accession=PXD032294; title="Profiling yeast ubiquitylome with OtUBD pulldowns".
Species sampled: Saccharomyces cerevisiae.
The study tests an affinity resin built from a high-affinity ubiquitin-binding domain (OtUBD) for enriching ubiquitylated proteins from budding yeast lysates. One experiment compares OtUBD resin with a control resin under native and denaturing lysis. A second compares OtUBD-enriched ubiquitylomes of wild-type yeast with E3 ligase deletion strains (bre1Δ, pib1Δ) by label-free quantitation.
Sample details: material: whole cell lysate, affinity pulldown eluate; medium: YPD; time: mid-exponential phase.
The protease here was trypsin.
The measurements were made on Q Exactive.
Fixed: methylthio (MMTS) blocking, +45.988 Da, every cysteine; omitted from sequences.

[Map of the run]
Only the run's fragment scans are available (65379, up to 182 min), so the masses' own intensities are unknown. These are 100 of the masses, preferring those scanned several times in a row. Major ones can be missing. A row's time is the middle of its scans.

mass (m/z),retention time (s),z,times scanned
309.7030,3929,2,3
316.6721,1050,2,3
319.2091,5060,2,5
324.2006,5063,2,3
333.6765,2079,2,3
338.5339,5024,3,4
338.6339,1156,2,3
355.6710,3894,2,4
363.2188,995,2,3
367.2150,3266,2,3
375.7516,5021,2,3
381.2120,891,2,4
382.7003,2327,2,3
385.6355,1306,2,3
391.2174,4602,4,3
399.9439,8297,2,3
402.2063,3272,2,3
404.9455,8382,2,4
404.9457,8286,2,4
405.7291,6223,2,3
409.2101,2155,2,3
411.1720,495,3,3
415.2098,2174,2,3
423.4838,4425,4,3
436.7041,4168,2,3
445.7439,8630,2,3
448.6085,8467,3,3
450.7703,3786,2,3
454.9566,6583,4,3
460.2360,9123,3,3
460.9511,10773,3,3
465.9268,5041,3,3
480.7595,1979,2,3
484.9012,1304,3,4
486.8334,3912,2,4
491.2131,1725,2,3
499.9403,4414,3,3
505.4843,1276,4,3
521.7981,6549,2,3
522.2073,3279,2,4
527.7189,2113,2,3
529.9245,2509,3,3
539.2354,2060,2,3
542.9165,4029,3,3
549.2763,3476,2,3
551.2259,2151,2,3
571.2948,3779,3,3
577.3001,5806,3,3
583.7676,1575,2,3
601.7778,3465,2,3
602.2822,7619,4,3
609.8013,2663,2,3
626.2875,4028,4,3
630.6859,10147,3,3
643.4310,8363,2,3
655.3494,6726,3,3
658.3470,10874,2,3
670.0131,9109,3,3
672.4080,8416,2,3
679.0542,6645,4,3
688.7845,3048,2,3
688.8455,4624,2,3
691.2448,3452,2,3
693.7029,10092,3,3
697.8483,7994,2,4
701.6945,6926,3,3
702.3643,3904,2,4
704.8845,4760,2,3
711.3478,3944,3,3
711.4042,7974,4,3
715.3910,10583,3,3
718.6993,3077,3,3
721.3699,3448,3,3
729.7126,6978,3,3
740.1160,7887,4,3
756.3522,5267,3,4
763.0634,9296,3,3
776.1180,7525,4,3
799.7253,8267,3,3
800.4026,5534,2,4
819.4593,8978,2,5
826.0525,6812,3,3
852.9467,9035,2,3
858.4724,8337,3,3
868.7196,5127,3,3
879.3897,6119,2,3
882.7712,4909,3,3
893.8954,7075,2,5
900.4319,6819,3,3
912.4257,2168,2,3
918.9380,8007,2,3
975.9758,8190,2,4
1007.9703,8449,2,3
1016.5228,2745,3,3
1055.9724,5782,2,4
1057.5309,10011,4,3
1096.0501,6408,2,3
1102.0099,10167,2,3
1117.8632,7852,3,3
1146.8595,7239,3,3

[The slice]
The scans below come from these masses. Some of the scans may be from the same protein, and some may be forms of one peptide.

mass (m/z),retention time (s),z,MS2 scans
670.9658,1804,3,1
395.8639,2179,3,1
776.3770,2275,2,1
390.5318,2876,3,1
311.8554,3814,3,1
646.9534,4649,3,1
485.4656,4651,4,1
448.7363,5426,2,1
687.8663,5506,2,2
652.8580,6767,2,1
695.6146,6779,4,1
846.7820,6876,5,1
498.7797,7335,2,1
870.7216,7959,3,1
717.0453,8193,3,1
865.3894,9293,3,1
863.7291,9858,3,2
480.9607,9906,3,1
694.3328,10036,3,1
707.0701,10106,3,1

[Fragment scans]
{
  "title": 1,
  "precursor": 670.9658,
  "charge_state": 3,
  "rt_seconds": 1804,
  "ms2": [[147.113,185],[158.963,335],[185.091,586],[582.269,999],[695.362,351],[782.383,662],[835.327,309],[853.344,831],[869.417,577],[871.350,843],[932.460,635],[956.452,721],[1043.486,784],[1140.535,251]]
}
Rank 1: SPSHSNSSSPSSSSLSSSSSK
Posterior probability: 0.90
Lower-ranked matches: none
From: Transcriptional regulatory protein RCO1 (RCO1, Q04779)
Identified fragments:
- 147.113: y1
- 582.269: y6
- 695.362: y7
- 782.383: y8
- 869.417: y9
- 956.452: y10
- 1043.486: y11
- 1140.535: y12
- 185.091: b2
- 871.350: b9
- 853.344: b9-H2O

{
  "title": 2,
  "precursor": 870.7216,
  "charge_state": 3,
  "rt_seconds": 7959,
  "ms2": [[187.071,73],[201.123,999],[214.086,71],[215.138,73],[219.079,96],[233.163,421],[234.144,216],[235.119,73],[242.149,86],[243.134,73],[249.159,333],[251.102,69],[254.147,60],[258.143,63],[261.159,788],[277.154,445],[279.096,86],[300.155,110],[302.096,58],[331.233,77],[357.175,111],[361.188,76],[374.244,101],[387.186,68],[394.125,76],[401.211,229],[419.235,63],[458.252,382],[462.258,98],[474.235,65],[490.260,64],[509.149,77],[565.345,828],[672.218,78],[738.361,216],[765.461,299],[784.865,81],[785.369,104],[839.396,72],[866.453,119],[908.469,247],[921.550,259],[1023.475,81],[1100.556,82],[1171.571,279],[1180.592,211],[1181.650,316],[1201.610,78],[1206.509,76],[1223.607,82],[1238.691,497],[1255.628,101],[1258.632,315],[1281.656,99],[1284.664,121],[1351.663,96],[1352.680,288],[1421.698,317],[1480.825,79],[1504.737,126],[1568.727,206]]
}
Rank 1: SLADDYDYVM[+15.9949]YGTAYKFEEVSK
Posterior probability: 0.99
Lower-ranked matches: none
From: DNA-directed RNA polymerases I, II, and III subunit RPABC3 (RPB8, P20436)
Identified fragments:
- 234.144: y2
- 462.258: y4
- 738.361: y6
- 866.453: y7
- 1100.556: y9
- 1201.610: y10
- 1258.632: y11
- 1421.698: y12
- 1568.727: y13
- 784.865: y13^2
- 201.123: b2
- 387.186: b4
- 254.147: b3-H2O
- 300.155: internal-LAD
- 302.096: internal-ADD
- 394.125: internal-DDY
- 509.149: internal-DDYD
- 785.369: y13^2 M+1

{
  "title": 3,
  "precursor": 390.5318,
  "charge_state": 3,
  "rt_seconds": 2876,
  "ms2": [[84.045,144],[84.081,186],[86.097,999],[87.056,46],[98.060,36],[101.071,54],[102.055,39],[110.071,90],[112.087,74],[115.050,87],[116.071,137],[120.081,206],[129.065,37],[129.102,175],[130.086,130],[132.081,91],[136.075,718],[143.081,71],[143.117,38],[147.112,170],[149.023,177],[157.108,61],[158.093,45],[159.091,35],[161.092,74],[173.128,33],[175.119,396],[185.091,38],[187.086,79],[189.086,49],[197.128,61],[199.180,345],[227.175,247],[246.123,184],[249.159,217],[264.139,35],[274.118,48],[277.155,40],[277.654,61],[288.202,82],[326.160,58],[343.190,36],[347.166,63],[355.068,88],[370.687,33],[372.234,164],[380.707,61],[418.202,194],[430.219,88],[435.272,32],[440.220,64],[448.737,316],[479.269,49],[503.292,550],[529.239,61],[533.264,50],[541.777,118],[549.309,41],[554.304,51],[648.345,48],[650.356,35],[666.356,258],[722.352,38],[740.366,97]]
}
Rank 1: SWRPPQAGDR
Posterior probability: 0.99
Lower-ranked matches: none
From: DNA-directed RNA polymerases I, II, and III subunit RPABC3 (RPB8, P20436)
Identified fragments:
- 175.119: y1
- 347.166: y3
- 418.202: y4
- 740.366: y7
- 370.687: y7^2
- 448.737: y8^2
- 541.777: y9^2
- 274.118: b2
- 430.219: b3
- 264.139: b4^2
- 157.108: y1-H2O
- 158.093: y1-NH3
- 529.239: y5-NH3
- 722.352: y7-H2O
- 440.220: y8-NH3^2
- 533.264: y9-NH3^2
- 246.123: a2
- 479.269: internal-RPPQ
- 84.045: imm(Q-NH3)
- 101.071: imm(Q)
- 112.087: imm(R-NH3)
- 159.091: imm(W)

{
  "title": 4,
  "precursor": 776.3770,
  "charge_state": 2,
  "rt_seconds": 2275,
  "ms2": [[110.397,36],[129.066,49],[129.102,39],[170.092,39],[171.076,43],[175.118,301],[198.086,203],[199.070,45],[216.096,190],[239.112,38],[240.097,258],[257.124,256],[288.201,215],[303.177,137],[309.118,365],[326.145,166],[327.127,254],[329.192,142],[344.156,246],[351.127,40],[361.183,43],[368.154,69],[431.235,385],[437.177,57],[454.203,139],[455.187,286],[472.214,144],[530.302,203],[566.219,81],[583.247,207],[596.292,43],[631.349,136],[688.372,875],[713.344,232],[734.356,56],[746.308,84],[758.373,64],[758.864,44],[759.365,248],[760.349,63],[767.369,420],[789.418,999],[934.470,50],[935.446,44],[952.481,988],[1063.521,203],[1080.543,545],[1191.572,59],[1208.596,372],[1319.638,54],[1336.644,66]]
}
Rank 1: QSQQQYTGTVQQR
Posterior probability: 0.99
Lower-ranked matches: none
From: Protein RCR1 (RCR1, P38212)
Identified fragments:
- 175.118: y1
- 303.177: y2
- 431.235: y3
- 530.302: y4
- 631.349: y5
- 688.372: y6
- 789.418: y7
- 952.481: y8
- 1080.543: y9
- 1208.596: y10
- 1336.644: y11
- 216.096: b2
- 344.156: b3
- 472.214: b4
- 934.470: y8-H2O
- 935.446: y8-NH3
- 1063.521: y9-NH3
- 1191.572: y10-NH3
- 596.292: y10-NH3^2
- 1319.638: y11-NH3
- 198.086: b2-H2O
- 199.070: b2-NH3
- 326.145: b3-H2O
- 327.127: b3-NH3
- 454.203: b4-H2O
- 455.187: b4-NH3
- 583.247: b5-NH3
- 746.308: b6-NH3
- 767.369: prec-H2O^2
- 257.124: internal-QQ

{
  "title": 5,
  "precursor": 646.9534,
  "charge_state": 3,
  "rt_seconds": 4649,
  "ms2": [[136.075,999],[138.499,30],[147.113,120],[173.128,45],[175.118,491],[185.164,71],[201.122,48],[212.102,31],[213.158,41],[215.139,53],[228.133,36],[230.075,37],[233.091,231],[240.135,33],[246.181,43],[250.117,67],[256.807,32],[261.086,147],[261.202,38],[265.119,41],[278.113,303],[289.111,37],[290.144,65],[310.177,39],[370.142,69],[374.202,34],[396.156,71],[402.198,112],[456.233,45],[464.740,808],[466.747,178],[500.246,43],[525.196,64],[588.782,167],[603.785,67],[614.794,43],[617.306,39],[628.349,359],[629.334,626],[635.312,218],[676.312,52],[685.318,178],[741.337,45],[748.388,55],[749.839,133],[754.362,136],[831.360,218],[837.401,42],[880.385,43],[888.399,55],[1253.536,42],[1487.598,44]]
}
Rank 1: YNYEYYDHRPFTDR
Posterior probability: 0.99
Lower-ranked matches: none
From: Uncharacterized endoplasmic reticulum membrane protein YJR015W (YJR015W, P47090)
Identified fragments:
- 175.118: y1
- 290.144: y2
- 635.312: y5
- 464.740: y7^2
- 603.785: y9^2
- 685.318: y10^2
- 749.839: y11^2
- 831.360: y12^2
- 888.399: y13^2
- 278.113: b2
- 617.306: y5-H2O
- 456.233: y7-NH3^2
- 676.312: y10-H2O^2
- 261.086: b2-NH3
- 250.117: a2
- 136.075: imm(Y)

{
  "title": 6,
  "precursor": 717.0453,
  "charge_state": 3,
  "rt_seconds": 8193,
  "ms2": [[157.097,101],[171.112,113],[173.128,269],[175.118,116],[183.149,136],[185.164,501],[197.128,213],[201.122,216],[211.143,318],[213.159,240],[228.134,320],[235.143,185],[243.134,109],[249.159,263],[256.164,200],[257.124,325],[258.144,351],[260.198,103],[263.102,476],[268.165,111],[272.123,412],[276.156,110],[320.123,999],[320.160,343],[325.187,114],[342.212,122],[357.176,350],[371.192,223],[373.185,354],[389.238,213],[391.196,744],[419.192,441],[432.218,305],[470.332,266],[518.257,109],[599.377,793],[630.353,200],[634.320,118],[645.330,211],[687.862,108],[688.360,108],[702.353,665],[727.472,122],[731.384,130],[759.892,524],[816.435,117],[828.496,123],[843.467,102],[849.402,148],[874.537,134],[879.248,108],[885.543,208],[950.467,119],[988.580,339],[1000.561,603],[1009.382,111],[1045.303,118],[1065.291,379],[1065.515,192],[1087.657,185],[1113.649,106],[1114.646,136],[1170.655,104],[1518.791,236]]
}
Rank 1: FDGVVIGSN[+0.9840]GDVNFKPILEK
Posterior probability: 0.98
Lower-ranked matches: none
From: Serine/threonine-protein kinase TOR1 (TOR1, P35169)
Identified fragments:
- 276.156: y2
- 389.238: y3
- 599.377: y5
- 727.472: y6
- 874.537: y7
- 988.580: y8
- 1087.657: y9
- 630.353: y11^2
- 687.862: y12^2
- 731.384: y13^2
- 1518.791: y14
- 759.892: y14^2
- 816.435: y15^2
- 263.102: b2
- 320.123: b3
- 419.192: b4
- 518.257: b5
- 688.360: b7
- 258.144: y2-H2O
- 391.196: a4
- 256.164: internal-GVV
- 272.123: internal-DGV
- 371.192: internal-DGVV

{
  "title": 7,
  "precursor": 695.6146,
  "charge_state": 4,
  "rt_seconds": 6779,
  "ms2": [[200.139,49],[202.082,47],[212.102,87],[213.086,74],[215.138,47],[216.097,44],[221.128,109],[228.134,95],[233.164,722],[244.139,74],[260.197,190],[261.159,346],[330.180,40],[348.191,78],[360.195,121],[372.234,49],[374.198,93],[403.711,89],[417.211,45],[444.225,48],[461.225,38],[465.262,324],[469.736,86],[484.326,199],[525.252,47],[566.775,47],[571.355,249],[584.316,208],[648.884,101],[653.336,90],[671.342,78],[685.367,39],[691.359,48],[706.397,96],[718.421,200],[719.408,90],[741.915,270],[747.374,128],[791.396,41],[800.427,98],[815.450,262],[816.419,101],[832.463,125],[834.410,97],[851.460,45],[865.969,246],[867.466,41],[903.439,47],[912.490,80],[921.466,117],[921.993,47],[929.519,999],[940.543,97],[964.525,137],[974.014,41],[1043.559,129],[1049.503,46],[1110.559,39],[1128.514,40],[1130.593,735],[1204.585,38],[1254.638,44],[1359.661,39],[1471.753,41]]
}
Rank 1: SRKPDYSSQTFADSLRPINENIIK
Posterior probability: 0.99
Lower-ranked matches: none
From: Adenylyl cyclase-associated protein (SRV2, P17555)
Identified fragments:
- 260.197: y2
- 940.543: y8
- 648.884: y11^2
- 706.397: y12^2
- 741.915: y13^2
- 815.450: y14^2
- 865.969: y15^2
- 244.139: b2
- 372.234: b3
- 584.316: b5
- 747.374: b6
- 374.198: b6^2
- 834.410: b7
- 461.225: b8^2
- 1049.503: b9
- 525.252: b9^2
- 964.525: y17-H2O^2
- 903.439: b8-H2O
- 566.775: b10-H2O^2
- 691.359: prec-NH3^4

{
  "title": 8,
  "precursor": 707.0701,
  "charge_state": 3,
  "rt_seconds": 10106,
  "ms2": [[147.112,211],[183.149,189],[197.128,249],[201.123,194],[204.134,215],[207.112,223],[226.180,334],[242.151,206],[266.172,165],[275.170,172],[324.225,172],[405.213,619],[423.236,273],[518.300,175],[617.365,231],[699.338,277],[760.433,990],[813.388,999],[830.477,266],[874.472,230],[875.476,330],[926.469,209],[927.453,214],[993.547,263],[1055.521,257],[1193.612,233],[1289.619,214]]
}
Rank 1: IYQIVPLLASFNPQLFAGK
Posterior probability: 0.90
Lower-ranked matches: none
From: Serine/threonine-protein kinase TOR1 (TOR1, P35169)
Identified fragments:
- 147.112: y1
- 204.134: y2
- 275.170: y3
- 760.433: y7
- 874.472: y8
- 405.213: b3
- 518.300: b4
- 617.365: b5
- 324.225: internal-PLL

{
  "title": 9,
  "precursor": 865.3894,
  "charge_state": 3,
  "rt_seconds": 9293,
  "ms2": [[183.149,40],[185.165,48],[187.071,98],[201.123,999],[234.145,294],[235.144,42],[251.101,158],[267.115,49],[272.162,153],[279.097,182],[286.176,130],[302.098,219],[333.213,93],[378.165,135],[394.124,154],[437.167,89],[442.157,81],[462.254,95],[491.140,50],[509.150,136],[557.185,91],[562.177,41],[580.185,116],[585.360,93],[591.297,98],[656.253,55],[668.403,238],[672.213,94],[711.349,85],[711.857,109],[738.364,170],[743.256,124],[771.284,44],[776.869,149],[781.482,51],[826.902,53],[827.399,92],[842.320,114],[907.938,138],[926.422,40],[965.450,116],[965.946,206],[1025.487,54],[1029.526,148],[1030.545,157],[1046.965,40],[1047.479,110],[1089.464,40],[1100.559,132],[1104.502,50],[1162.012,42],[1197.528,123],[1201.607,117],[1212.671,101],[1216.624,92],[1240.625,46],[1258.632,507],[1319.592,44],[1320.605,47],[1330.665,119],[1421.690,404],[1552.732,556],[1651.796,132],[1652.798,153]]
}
Relative to scan 2, this peptide measures about 16.00 Da lighter. The peaks in common include that scan's b2, y2, y4, y6, y9, y10, y11 and y12. Shifted by that mass, divided by the ion's charge: that scan's y13 to 1552.732, y13^2 to 776.869.
Rank 1: SLADDYDYVMYGTAYKFEEVSK
Posterior probability: 0.99
Lower-ranked matches: none
From: DNA-directed RNA polymerases I, II, and III subunit RPABC3 (RPB8, P20436)
Identified fragments:
- 234.145: y2
- 333.213: y3
- 462.254: y4
- 591.297: y5
- 738.364: y6
- 1029.526: y8
- 1100.559: y9
- 1201.607: y10
- 1258.632: y11
- 1421.690: y12
- 711.349: y12^2
- 1552.732: y13
- 776.869: y13^2
- 1651.796: y14
- 907.938: y15^2
- 965.450: y16^2
- 1104.502: y18^2
- 1162.012: y19^2
- 1197.528: y20^2
- 201.123: b2
- 272.162: b3
- 1240.625: y11-H2O
- 187.071: internal-AD
- 251.101: internal-DY-CO
- 279.097: internal-DY
- 302.098: internal-ADD
- 378.165: internal-DYV
- 394.124: internal-DDY
- 442.157: internal-YDY
- 509.150: internal-DDYD
- 557.185: internal-DYDY
- 711.857: y12^2 M+1
- 965.946: y16^2 M+1
- 1652.798: y14 M+1

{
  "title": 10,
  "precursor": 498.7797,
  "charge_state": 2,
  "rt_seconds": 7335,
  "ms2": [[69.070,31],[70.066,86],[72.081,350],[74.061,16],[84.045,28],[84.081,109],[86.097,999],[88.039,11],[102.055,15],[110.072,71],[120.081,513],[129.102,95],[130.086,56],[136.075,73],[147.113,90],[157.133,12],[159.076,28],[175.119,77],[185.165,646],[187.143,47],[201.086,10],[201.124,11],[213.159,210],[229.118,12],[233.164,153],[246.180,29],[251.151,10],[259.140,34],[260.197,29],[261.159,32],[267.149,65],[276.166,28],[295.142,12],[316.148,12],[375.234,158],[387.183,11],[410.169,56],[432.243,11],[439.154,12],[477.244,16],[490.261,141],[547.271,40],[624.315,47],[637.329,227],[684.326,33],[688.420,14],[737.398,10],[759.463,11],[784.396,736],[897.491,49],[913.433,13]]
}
Rank 1: VIFFDVTR
Posterior probability: 0.99
Lower-ranked matches: none
From: Uncharacterized endoplasmic reticulum membrane protein YJR015W (YJR015W, P47090)
Identified fragments:
- 175.119: y1
- 276.166: y2
- 375.234: y3
- 490.261: y4
- 637.329: y5
- 784.396: y6
- 213.159: b2
- 259.140: y2-NH3
- 185.165: a2
- 201.124: internal-VT
- 233.164: internal-IF-CO
- 261.159: internal-IF
- 267.149: internal-FF-CO
- 295.142: internal-FF
- 316.148: internal-DVT
- 410.169: internal-FFD
- 72.081: imm(V)
- 74.061: imm(T)
- 86.097: imm(L/I)
- 88.039: imm(D)
- 120.081: imm(F)

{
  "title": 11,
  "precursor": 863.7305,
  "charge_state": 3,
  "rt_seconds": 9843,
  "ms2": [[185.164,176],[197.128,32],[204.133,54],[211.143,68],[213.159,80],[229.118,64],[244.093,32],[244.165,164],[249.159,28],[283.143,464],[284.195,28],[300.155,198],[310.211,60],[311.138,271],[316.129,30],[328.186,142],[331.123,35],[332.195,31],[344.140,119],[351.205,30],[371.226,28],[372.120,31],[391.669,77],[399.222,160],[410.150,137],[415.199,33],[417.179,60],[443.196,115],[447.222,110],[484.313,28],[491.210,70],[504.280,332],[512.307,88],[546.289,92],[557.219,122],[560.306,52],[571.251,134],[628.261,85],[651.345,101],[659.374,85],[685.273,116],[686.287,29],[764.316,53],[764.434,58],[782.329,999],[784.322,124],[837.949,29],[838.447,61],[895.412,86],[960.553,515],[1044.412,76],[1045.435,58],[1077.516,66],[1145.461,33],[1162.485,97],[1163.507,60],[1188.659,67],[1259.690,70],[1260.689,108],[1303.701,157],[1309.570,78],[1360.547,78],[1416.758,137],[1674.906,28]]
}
Rank 1: no reliable match

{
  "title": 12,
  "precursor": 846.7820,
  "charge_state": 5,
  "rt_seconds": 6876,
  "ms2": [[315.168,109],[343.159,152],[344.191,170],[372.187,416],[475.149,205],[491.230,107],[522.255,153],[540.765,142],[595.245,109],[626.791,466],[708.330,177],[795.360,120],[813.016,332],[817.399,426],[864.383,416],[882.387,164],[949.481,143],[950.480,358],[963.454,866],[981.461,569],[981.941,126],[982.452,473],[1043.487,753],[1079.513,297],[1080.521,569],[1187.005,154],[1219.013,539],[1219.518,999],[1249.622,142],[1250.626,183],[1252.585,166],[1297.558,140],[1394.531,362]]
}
Rank 1: NDIHDLSSVVGDAVSQGVPDM[+15.9949]DGQTTDSSKDPEPNSEDKK
Posterior probability: 0.90
Lower-ranked matches: none
From: Uncharacterized endoplasmic reticulum membrane protein YJR015W (YJR015W, P47090)
Identified fragments:
- 817.399: y7
- 1043.487: y9
- 522.255: y9^2
- 981.941: y18^2
- 1219.013: y22^2
- 813.016: y22^3
- 343.159: b3
- 595.245: b5
- 708.330: b6
- 795.360: b7
- 882.387: b8
- 981.461: b9
- 491.230: b9^2
- 1080.521: b10
- 540.765: b10^2
- 1252.585: b12
- 626.791: b12^2
- 864.383: b8-H2O
- 963.454: b9-H2O
- 315.168: a3
- 372.187: internal-VSQG
- 475.149: internal-PDM[+15.9949]D
- 1219.518: y22^2 M+1

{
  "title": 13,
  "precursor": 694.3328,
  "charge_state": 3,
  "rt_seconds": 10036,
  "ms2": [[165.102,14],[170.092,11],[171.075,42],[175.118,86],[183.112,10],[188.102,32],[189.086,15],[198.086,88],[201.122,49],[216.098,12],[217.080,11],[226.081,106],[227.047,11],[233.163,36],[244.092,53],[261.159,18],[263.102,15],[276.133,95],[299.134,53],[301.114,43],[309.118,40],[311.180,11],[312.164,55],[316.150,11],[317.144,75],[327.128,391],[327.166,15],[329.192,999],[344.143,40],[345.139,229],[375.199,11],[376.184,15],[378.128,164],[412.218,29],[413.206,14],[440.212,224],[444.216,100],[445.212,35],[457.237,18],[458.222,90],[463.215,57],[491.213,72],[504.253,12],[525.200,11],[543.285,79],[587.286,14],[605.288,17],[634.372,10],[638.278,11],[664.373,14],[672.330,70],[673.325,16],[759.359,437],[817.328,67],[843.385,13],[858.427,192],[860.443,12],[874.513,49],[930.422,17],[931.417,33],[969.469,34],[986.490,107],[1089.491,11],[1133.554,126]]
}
Rank 1: [+42.0106]-SNTLFDDIFQVSEVDPGR
Posterior probability: 0.99
Lower-ranked matches: none
From: DNA-directed RNA polymerases I, II, and III subunit RPABC3 (RPB8, P20436)
Identified fragments:
- 175.118: y1
- 329.192: y3
- 165.102: y3^2
- 444.216: y4
- 543.285: y5
- 672.330: y6
- 759.359: y7
- 858.427: y8
- 986.490: y9
- 1133.554: y10
- 244.092: b2
- 345.139: b3
- 458.222: b4
- 605.288: b5
- 311.180: y3-H2O
- 312.164: y3-NH3
- 226.081: b2-H2O
- 327.128: b3-H2O
- 440.212: b4-H2O
- 817.328: b7-H2O
- 930.422: b8-H2O
- 216.098: a2
- 317.144: a3
- 189.086: internal-SE-CO
- 217.080: internal-SE
- 233.163: internal-LF-CO
- 261.159: internal-LF
- 263.102: internal-FD
- 276.133: internal-FQ
- 316.150: internal-VSE
- 344.143: internal-DDI
- 375.199: internal-FQV
- 376.184: internal-LFD
- 378.128: internal-FDD
- 491.213: internal-LFDD

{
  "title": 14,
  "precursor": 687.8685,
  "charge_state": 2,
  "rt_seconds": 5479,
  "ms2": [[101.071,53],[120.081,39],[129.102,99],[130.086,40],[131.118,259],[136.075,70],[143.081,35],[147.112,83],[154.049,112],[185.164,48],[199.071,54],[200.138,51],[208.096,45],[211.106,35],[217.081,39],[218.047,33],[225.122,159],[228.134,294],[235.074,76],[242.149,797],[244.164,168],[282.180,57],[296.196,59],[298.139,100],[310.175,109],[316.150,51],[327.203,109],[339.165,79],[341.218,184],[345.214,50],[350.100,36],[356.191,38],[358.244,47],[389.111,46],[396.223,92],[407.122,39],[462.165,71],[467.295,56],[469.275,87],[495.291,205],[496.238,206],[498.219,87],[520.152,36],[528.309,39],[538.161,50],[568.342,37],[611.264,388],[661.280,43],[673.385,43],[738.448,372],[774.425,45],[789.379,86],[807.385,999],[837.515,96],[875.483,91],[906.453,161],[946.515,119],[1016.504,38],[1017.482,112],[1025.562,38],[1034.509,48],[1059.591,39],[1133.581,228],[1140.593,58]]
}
Rank 1: LQVQVPVN[+0.9840]GEYK
Posterior probability: 0.99
Lower-ranked matches: none
From: ATP phosphoribosyltransferase (HIS1, P00498)
Identified fragments:
- 147.112: y1
- 310.175: y2
- 496.238: y4
- 611.264: y5
- 807.385: y7
- 906.453: y8
- 1034.509: y9
- 1133.581: y10
- 242.149: b2
- 341.218: b3
- 469.275: b4
- 568.342: b5
- 129.102: y1-H2O
- 130.086: y1-NH3
- 789.379: y7-H2O
- 1016.504: y9-H2O
- 1017.482: y9-NH3
- 225.122: b2-NH3
- 200.138: internal-QV-CO
- 228.134: internal-QV
- 296.196: internal-VPV
- 327.203: internal-VQV
- 356.191: internal-QVQ
- 498.219: internal-PVN[+0.9840]GE
- 661.280: internal-PVN[+0.9840]GEY
- 101.071: imm(Q)
- 136.075: imm(Y)

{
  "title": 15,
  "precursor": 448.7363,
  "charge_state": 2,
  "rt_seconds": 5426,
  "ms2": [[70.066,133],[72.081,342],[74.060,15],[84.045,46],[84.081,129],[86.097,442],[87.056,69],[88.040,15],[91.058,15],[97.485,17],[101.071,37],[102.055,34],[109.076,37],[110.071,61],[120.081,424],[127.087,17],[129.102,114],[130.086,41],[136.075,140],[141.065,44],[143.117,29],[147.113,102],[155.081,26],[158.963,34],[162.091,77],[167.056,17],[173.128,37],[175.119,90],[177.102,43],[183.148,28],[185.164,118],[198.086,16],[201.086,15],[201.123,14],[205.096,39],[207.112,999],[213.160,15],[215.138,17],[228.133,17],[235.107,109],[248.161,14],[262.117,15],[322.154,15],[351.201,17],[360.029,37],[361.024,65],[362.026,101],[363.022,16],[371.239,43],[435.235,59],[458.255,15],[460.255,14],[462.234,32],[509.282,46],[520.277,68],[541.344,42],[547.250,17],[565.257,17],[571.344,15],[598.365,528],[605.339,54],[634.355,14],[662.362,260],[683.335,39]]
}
Rank 1: SFGGLLM[+15.9949]R
Posterior probability: 0.50
Lower-ranked matches: none
From: DNA-directed RNA polymerases I, II, and III subunit RPABC3 (RPB8, P20436), if the peptide is right
Identified fragments:
- 175.119: y1
- 322.154: y2
- 435.235: y3
- 605.339: y5
- 662.362: y6
- 235.107: b2
- 462.234: b5
- 371.239: y3-CH4SO
- 541.344: y5-CH4SO
- 598.365: y6-CH4SO
- 207.112: a2
- 177.102: internal-FG-CO
- 205.096: internal-FG
- 228.133: internal-GGL
- 262.117: internal-FGG
- 86.097: imm(L/I)
- 120.081: imm(F)

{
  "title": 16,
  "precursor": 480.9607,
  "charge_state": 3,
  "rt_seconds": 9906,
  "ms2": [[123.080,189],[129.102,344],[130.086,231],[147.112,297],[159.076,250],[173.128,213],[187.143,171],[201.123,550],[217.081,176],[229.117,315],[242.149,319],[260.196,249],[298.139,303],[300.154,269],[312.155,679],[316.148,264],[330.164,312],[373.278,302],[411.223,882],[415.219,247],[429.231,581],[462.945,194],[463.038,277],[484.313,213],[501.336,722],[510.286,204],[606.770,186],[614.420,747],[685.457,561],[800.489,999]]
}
Rank 1: IDTVVLDALQLLK
Posterior probability: 0.99
Lower-ranked matches: none
From: Adenylyl cyclase-associated protein (SRV2, P17555)
Identified fragments:
- 147.112: y1
- 260.196: y2
- 373.278: y3
- 187.143: y3^2
- 501.336: y4
- 614.420: y5
- 685.457: y6
- 800.489: y7
- 229.117: b2
- 330.164: b3
- 429.231: b4
- 129.102: y1-H2O
- 130.086: y1-NH3
- 484.313: y4-NH3
- 312.155: b3-H2O
- 411.223: b4-H2O
- 510.286: b5-H2O
- 201.123: a2
- 217.081: internal-DT
- 242.149: internal-LQ
- 298.139: internal-DTV-H2O
- 300.154: internal-LDA
- 316.148: internal-DTV
- 415.219: internal-DTVV

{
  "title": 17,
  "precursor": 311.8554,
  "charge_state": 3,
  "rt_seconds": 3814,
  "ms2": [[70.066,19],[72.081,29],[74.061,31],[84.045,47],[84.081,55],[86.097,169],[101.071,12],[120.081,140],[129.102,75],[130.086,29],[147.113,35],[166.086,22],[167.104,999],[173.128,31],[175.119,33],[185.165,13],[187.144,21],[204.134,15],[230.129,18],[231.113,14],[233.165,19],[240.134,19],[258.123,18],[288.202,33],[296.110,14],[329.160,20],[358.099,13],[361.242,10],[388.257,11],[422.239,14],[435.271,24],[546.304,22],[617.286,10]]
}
Rank 1: KELQFIR
Posterior probability: 0.90
Lower-ranked matches: none
From: DNA-directed RNA polymerase I subunit RPA49 (RPA49, Q01080)
Identified fragments:
- 175.119: y1
- 288.202: y2
- 435.271: y3
- 546.304: y4-NH3
- 240.134: b2-H2O
- 84.045: imm(E-H2O)
- 84.081: imm(K-NH3)
- 86.097: imm(L/I)
- 101.071: imm(Q)
- 120.081: imm(F)

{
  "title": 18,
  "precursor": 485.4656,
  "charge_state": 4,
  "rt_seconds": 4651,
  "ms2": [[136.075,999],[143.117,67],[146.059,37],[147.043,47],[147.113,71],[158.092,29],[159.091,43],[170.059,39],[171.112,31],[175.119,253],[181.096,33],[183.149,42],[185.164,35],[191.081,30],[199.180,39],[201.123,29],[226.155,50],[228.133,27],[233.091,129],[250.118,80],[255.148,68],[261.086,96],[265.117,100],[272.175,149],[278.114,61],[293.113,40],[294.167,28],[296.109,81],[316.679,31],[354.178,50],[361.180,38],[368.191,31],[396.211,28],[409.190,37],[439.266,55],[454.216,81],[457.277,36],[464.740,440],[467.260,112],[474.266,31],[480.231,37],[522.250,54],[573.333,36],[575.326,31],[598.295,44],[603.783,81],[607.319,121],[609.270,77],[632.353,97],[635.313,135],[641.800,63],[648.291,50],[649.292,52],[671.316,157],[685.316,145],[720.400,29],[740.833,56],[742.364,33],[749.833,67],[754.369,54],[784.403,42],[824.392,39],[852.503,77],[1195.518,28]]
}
The same neutral mass as scan 5, at another charge and at about the same time. Shared peaks include scan 5's b2, y1, y5, y7^2, y9^2, y10^2 and y11^2.
Rank 1: YNYEYYDHRPFTDR
Posterior probability: 0.99
Lower-ranked matches: none
From: Uncharacterized endoplasmic reticulum membrane protein YJR015W (YJR015W, P47090)
Identified fragments:
- 175.119: y1
- 635.313: y5
- 396.211: y6^2
- 464.740: y7^2
- 522.250: y8^2
- 603.783: y9^2
- 685.316: y10^2
- 749.833: y11^2
- 278.114: b2
- 158.092: y1-NH3
- 740.833: y11-H2O^2
- 261.086: b2-NH3
- 250.118: a2
- 265.117: internal-YE-CO
- 293.113: internal-YE
- 294.167: internal-HR
- 409.190: internal-DHR
- 136.075: imm(Y)

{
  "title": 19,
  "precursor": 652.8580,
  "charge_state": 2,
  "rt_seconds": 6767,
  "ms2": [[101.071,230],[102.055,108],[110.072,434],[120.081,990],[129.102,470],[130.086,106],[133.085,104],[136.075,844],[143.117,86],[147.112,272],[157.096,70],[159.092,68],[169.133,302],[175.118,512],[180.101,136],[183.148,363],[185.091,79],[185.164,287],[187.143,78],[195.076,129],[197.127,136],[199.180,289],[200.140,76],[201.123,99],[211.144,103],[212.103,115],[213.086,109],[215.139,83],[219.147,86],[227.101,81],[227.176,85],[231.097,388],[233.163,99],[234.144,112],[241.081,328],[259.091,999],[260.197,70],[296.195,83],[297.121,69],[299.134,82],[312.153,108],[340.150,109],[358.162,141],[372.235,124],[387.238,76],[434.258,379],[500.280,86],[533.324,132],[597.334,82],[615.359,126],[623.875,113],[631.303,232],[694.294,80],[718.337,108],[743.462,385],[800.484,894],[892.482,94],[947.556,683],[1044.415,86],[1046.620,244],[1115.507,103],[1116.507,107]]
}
Rank 1: EEVFGPIVTVSK
Posterior probability: 0.99
Lower-ranked matches: none
From: Aldehyde dehydrogenase 5, mitochondrial (ALD5, P40047)
Identified fragments:
- 147.112: y1
- 234.144: y2
- 434.258: y4
- 533.324: y5
- 743.462: y7
- 372.235: y7^2
- 800.484: y8
- 947.556: y9
- 1046.620: y10
- 259.091: b2
- 358.162: b3
- 129.102: y1-H2O
- 130.086: y1-NH3
- 241.081: b2-H2O
- 340.150: b3-H2O
- 102.055: a1
- 231.097: a2
- 183.148: internal-PI-CO
- 201.123: internal-VT
- 211.144: internal-PI
- 120.081: imm(F)

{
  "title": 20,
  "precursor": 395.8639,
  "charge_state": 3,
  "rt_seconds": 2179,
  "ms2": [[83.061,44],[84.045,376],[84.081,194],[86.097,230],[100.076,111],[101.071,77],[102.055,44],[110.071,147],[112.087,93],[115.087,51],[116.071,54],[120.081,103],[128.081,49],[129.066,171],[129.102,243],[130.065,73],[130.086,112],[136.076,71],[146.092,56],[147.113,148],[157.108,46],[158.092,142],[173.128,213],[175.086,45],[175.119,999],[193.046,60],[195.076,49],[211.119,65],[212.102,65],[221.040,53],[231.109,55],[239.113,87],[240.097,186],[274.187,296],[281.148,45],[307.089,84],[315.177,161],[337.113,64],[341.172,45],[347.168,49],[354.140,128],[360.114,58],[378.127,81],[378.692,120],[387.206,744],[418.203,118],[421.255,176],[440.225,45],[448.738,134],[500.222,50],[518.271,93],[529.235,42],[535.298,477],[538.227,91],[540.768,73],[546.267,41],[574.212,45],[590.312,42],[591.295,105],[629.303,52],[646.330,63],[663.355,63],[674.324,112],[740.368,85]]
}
Compared with scan 3, the neutral mass is about 16.00 Da heavier. Shared peaks include that scan's y1, y3, y4, y7 and y8^2.
Rank 1: SW[+15.9949]RPPQAGDR
Posterior probability: 0.75
Lower-ranked matches: none
From: DNA-directed RNA polymerases I, II, and III subunit RPABC3 (RPB8, P20436), if the peptide is right
Identified fragments:
- 175.119: y1
- 347.168: y3
- 418.203: y4
- 546.267: y5
- 740.368: y7
- 448.738: y8^2
- 157.108: y1-H2O
- 158.092: y1-NH3
- 529.235: y5-NH3
- 440.225: y8-NH3^2
- 540.768: y9-H2O^2
- 84.045: imm(Q-NH3)
- 101.071: imm(Q)
- 112.087: imm(R-NH3)

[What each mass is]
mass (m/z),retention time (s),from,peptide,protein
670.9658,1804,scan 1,SPSHSNSSSPSSSSLSSSSSK,RCO1
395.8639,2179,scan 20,SW[+15.9949]RPPQAGDR (uncertain),"RPB8, if the peptide is right"
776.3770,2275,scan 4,QSQQQYTGTVQQR,RCR1
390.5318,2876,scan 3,SWRPPQAGDR,RPB8
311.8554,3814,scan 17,KELQFIR,RPA49
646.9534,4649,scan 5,YNYEYYDHRPFTDR,YJR015W
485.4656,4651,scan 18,YNYEYYDHRPFTDR,YJR015W
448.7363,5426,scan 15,SFGGLLM[+15.9949]R (uncertain),"RPB8, if the peptide is right"
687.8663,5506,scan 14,LQVQVPVN[+0.9840]GEYK,HIS1
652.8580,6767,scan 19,EEVFGPIVTVSK,ALD5
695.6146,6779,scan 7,SRKPDYSSQTFADSLRPINENIIK,SRV2
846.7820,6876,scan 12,NDIHDLSSVVGDAVSQGVPDM[+15.9949]DGQTTDSSKDPEPNSEDKK,YJR015W
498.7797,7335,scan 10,VIFFDVTR,YJR015W
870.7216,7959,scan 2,SLADDYDYVM[+15.9949]YGTAYKFEEVSK,RPB8
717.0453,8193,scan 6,FDGVVIGSN[+0.9840]GDVNFKPILEK,TOR1
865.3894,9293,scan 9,SLADDYDYVMYGTAYKFEEVSK,RPB8
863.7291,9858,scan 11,no label,-
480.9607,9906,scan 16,IDTVVLDALQLLK,SRV2
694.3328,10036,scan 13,[+42.0106]-SNTLFDDIFQVSEVDPGR,RPB8
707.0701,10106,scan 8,IYQIVPLLASFNPQLFAGK,TOR1

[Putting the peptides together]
- Scans 2, 3, 9 and 13: 3 peptides of DNA-directed RNA polymerases I, II, and III subunit RPABC3 (RPB8, P20436). These scans cover residues 2-19 and 78-109 of its 146 residues. Scans 15 and 20 may belong here too.
- Scans 5, 10, 12 and 18: 3 peptides of Uncharacterized endoplasmic reticulum membrane protein YJR015W (YJR015W, P47090). These scans cover residues 26-65, 292-305 and 460-467 of its 510 residues.
- Scans 6 and 8: 2 peptides of Serine/threonine-protein kinase TOR1 (TOR1, P35169). These scans cover residues 57-76 and 359-377 of its 2470 residues.
- Scans 7 and 16: 2 peptides of Adenylyl cyclase-associated protein (SRV2, P17555). These scans cover residues 99-111 and 127-150 of its 526 residues.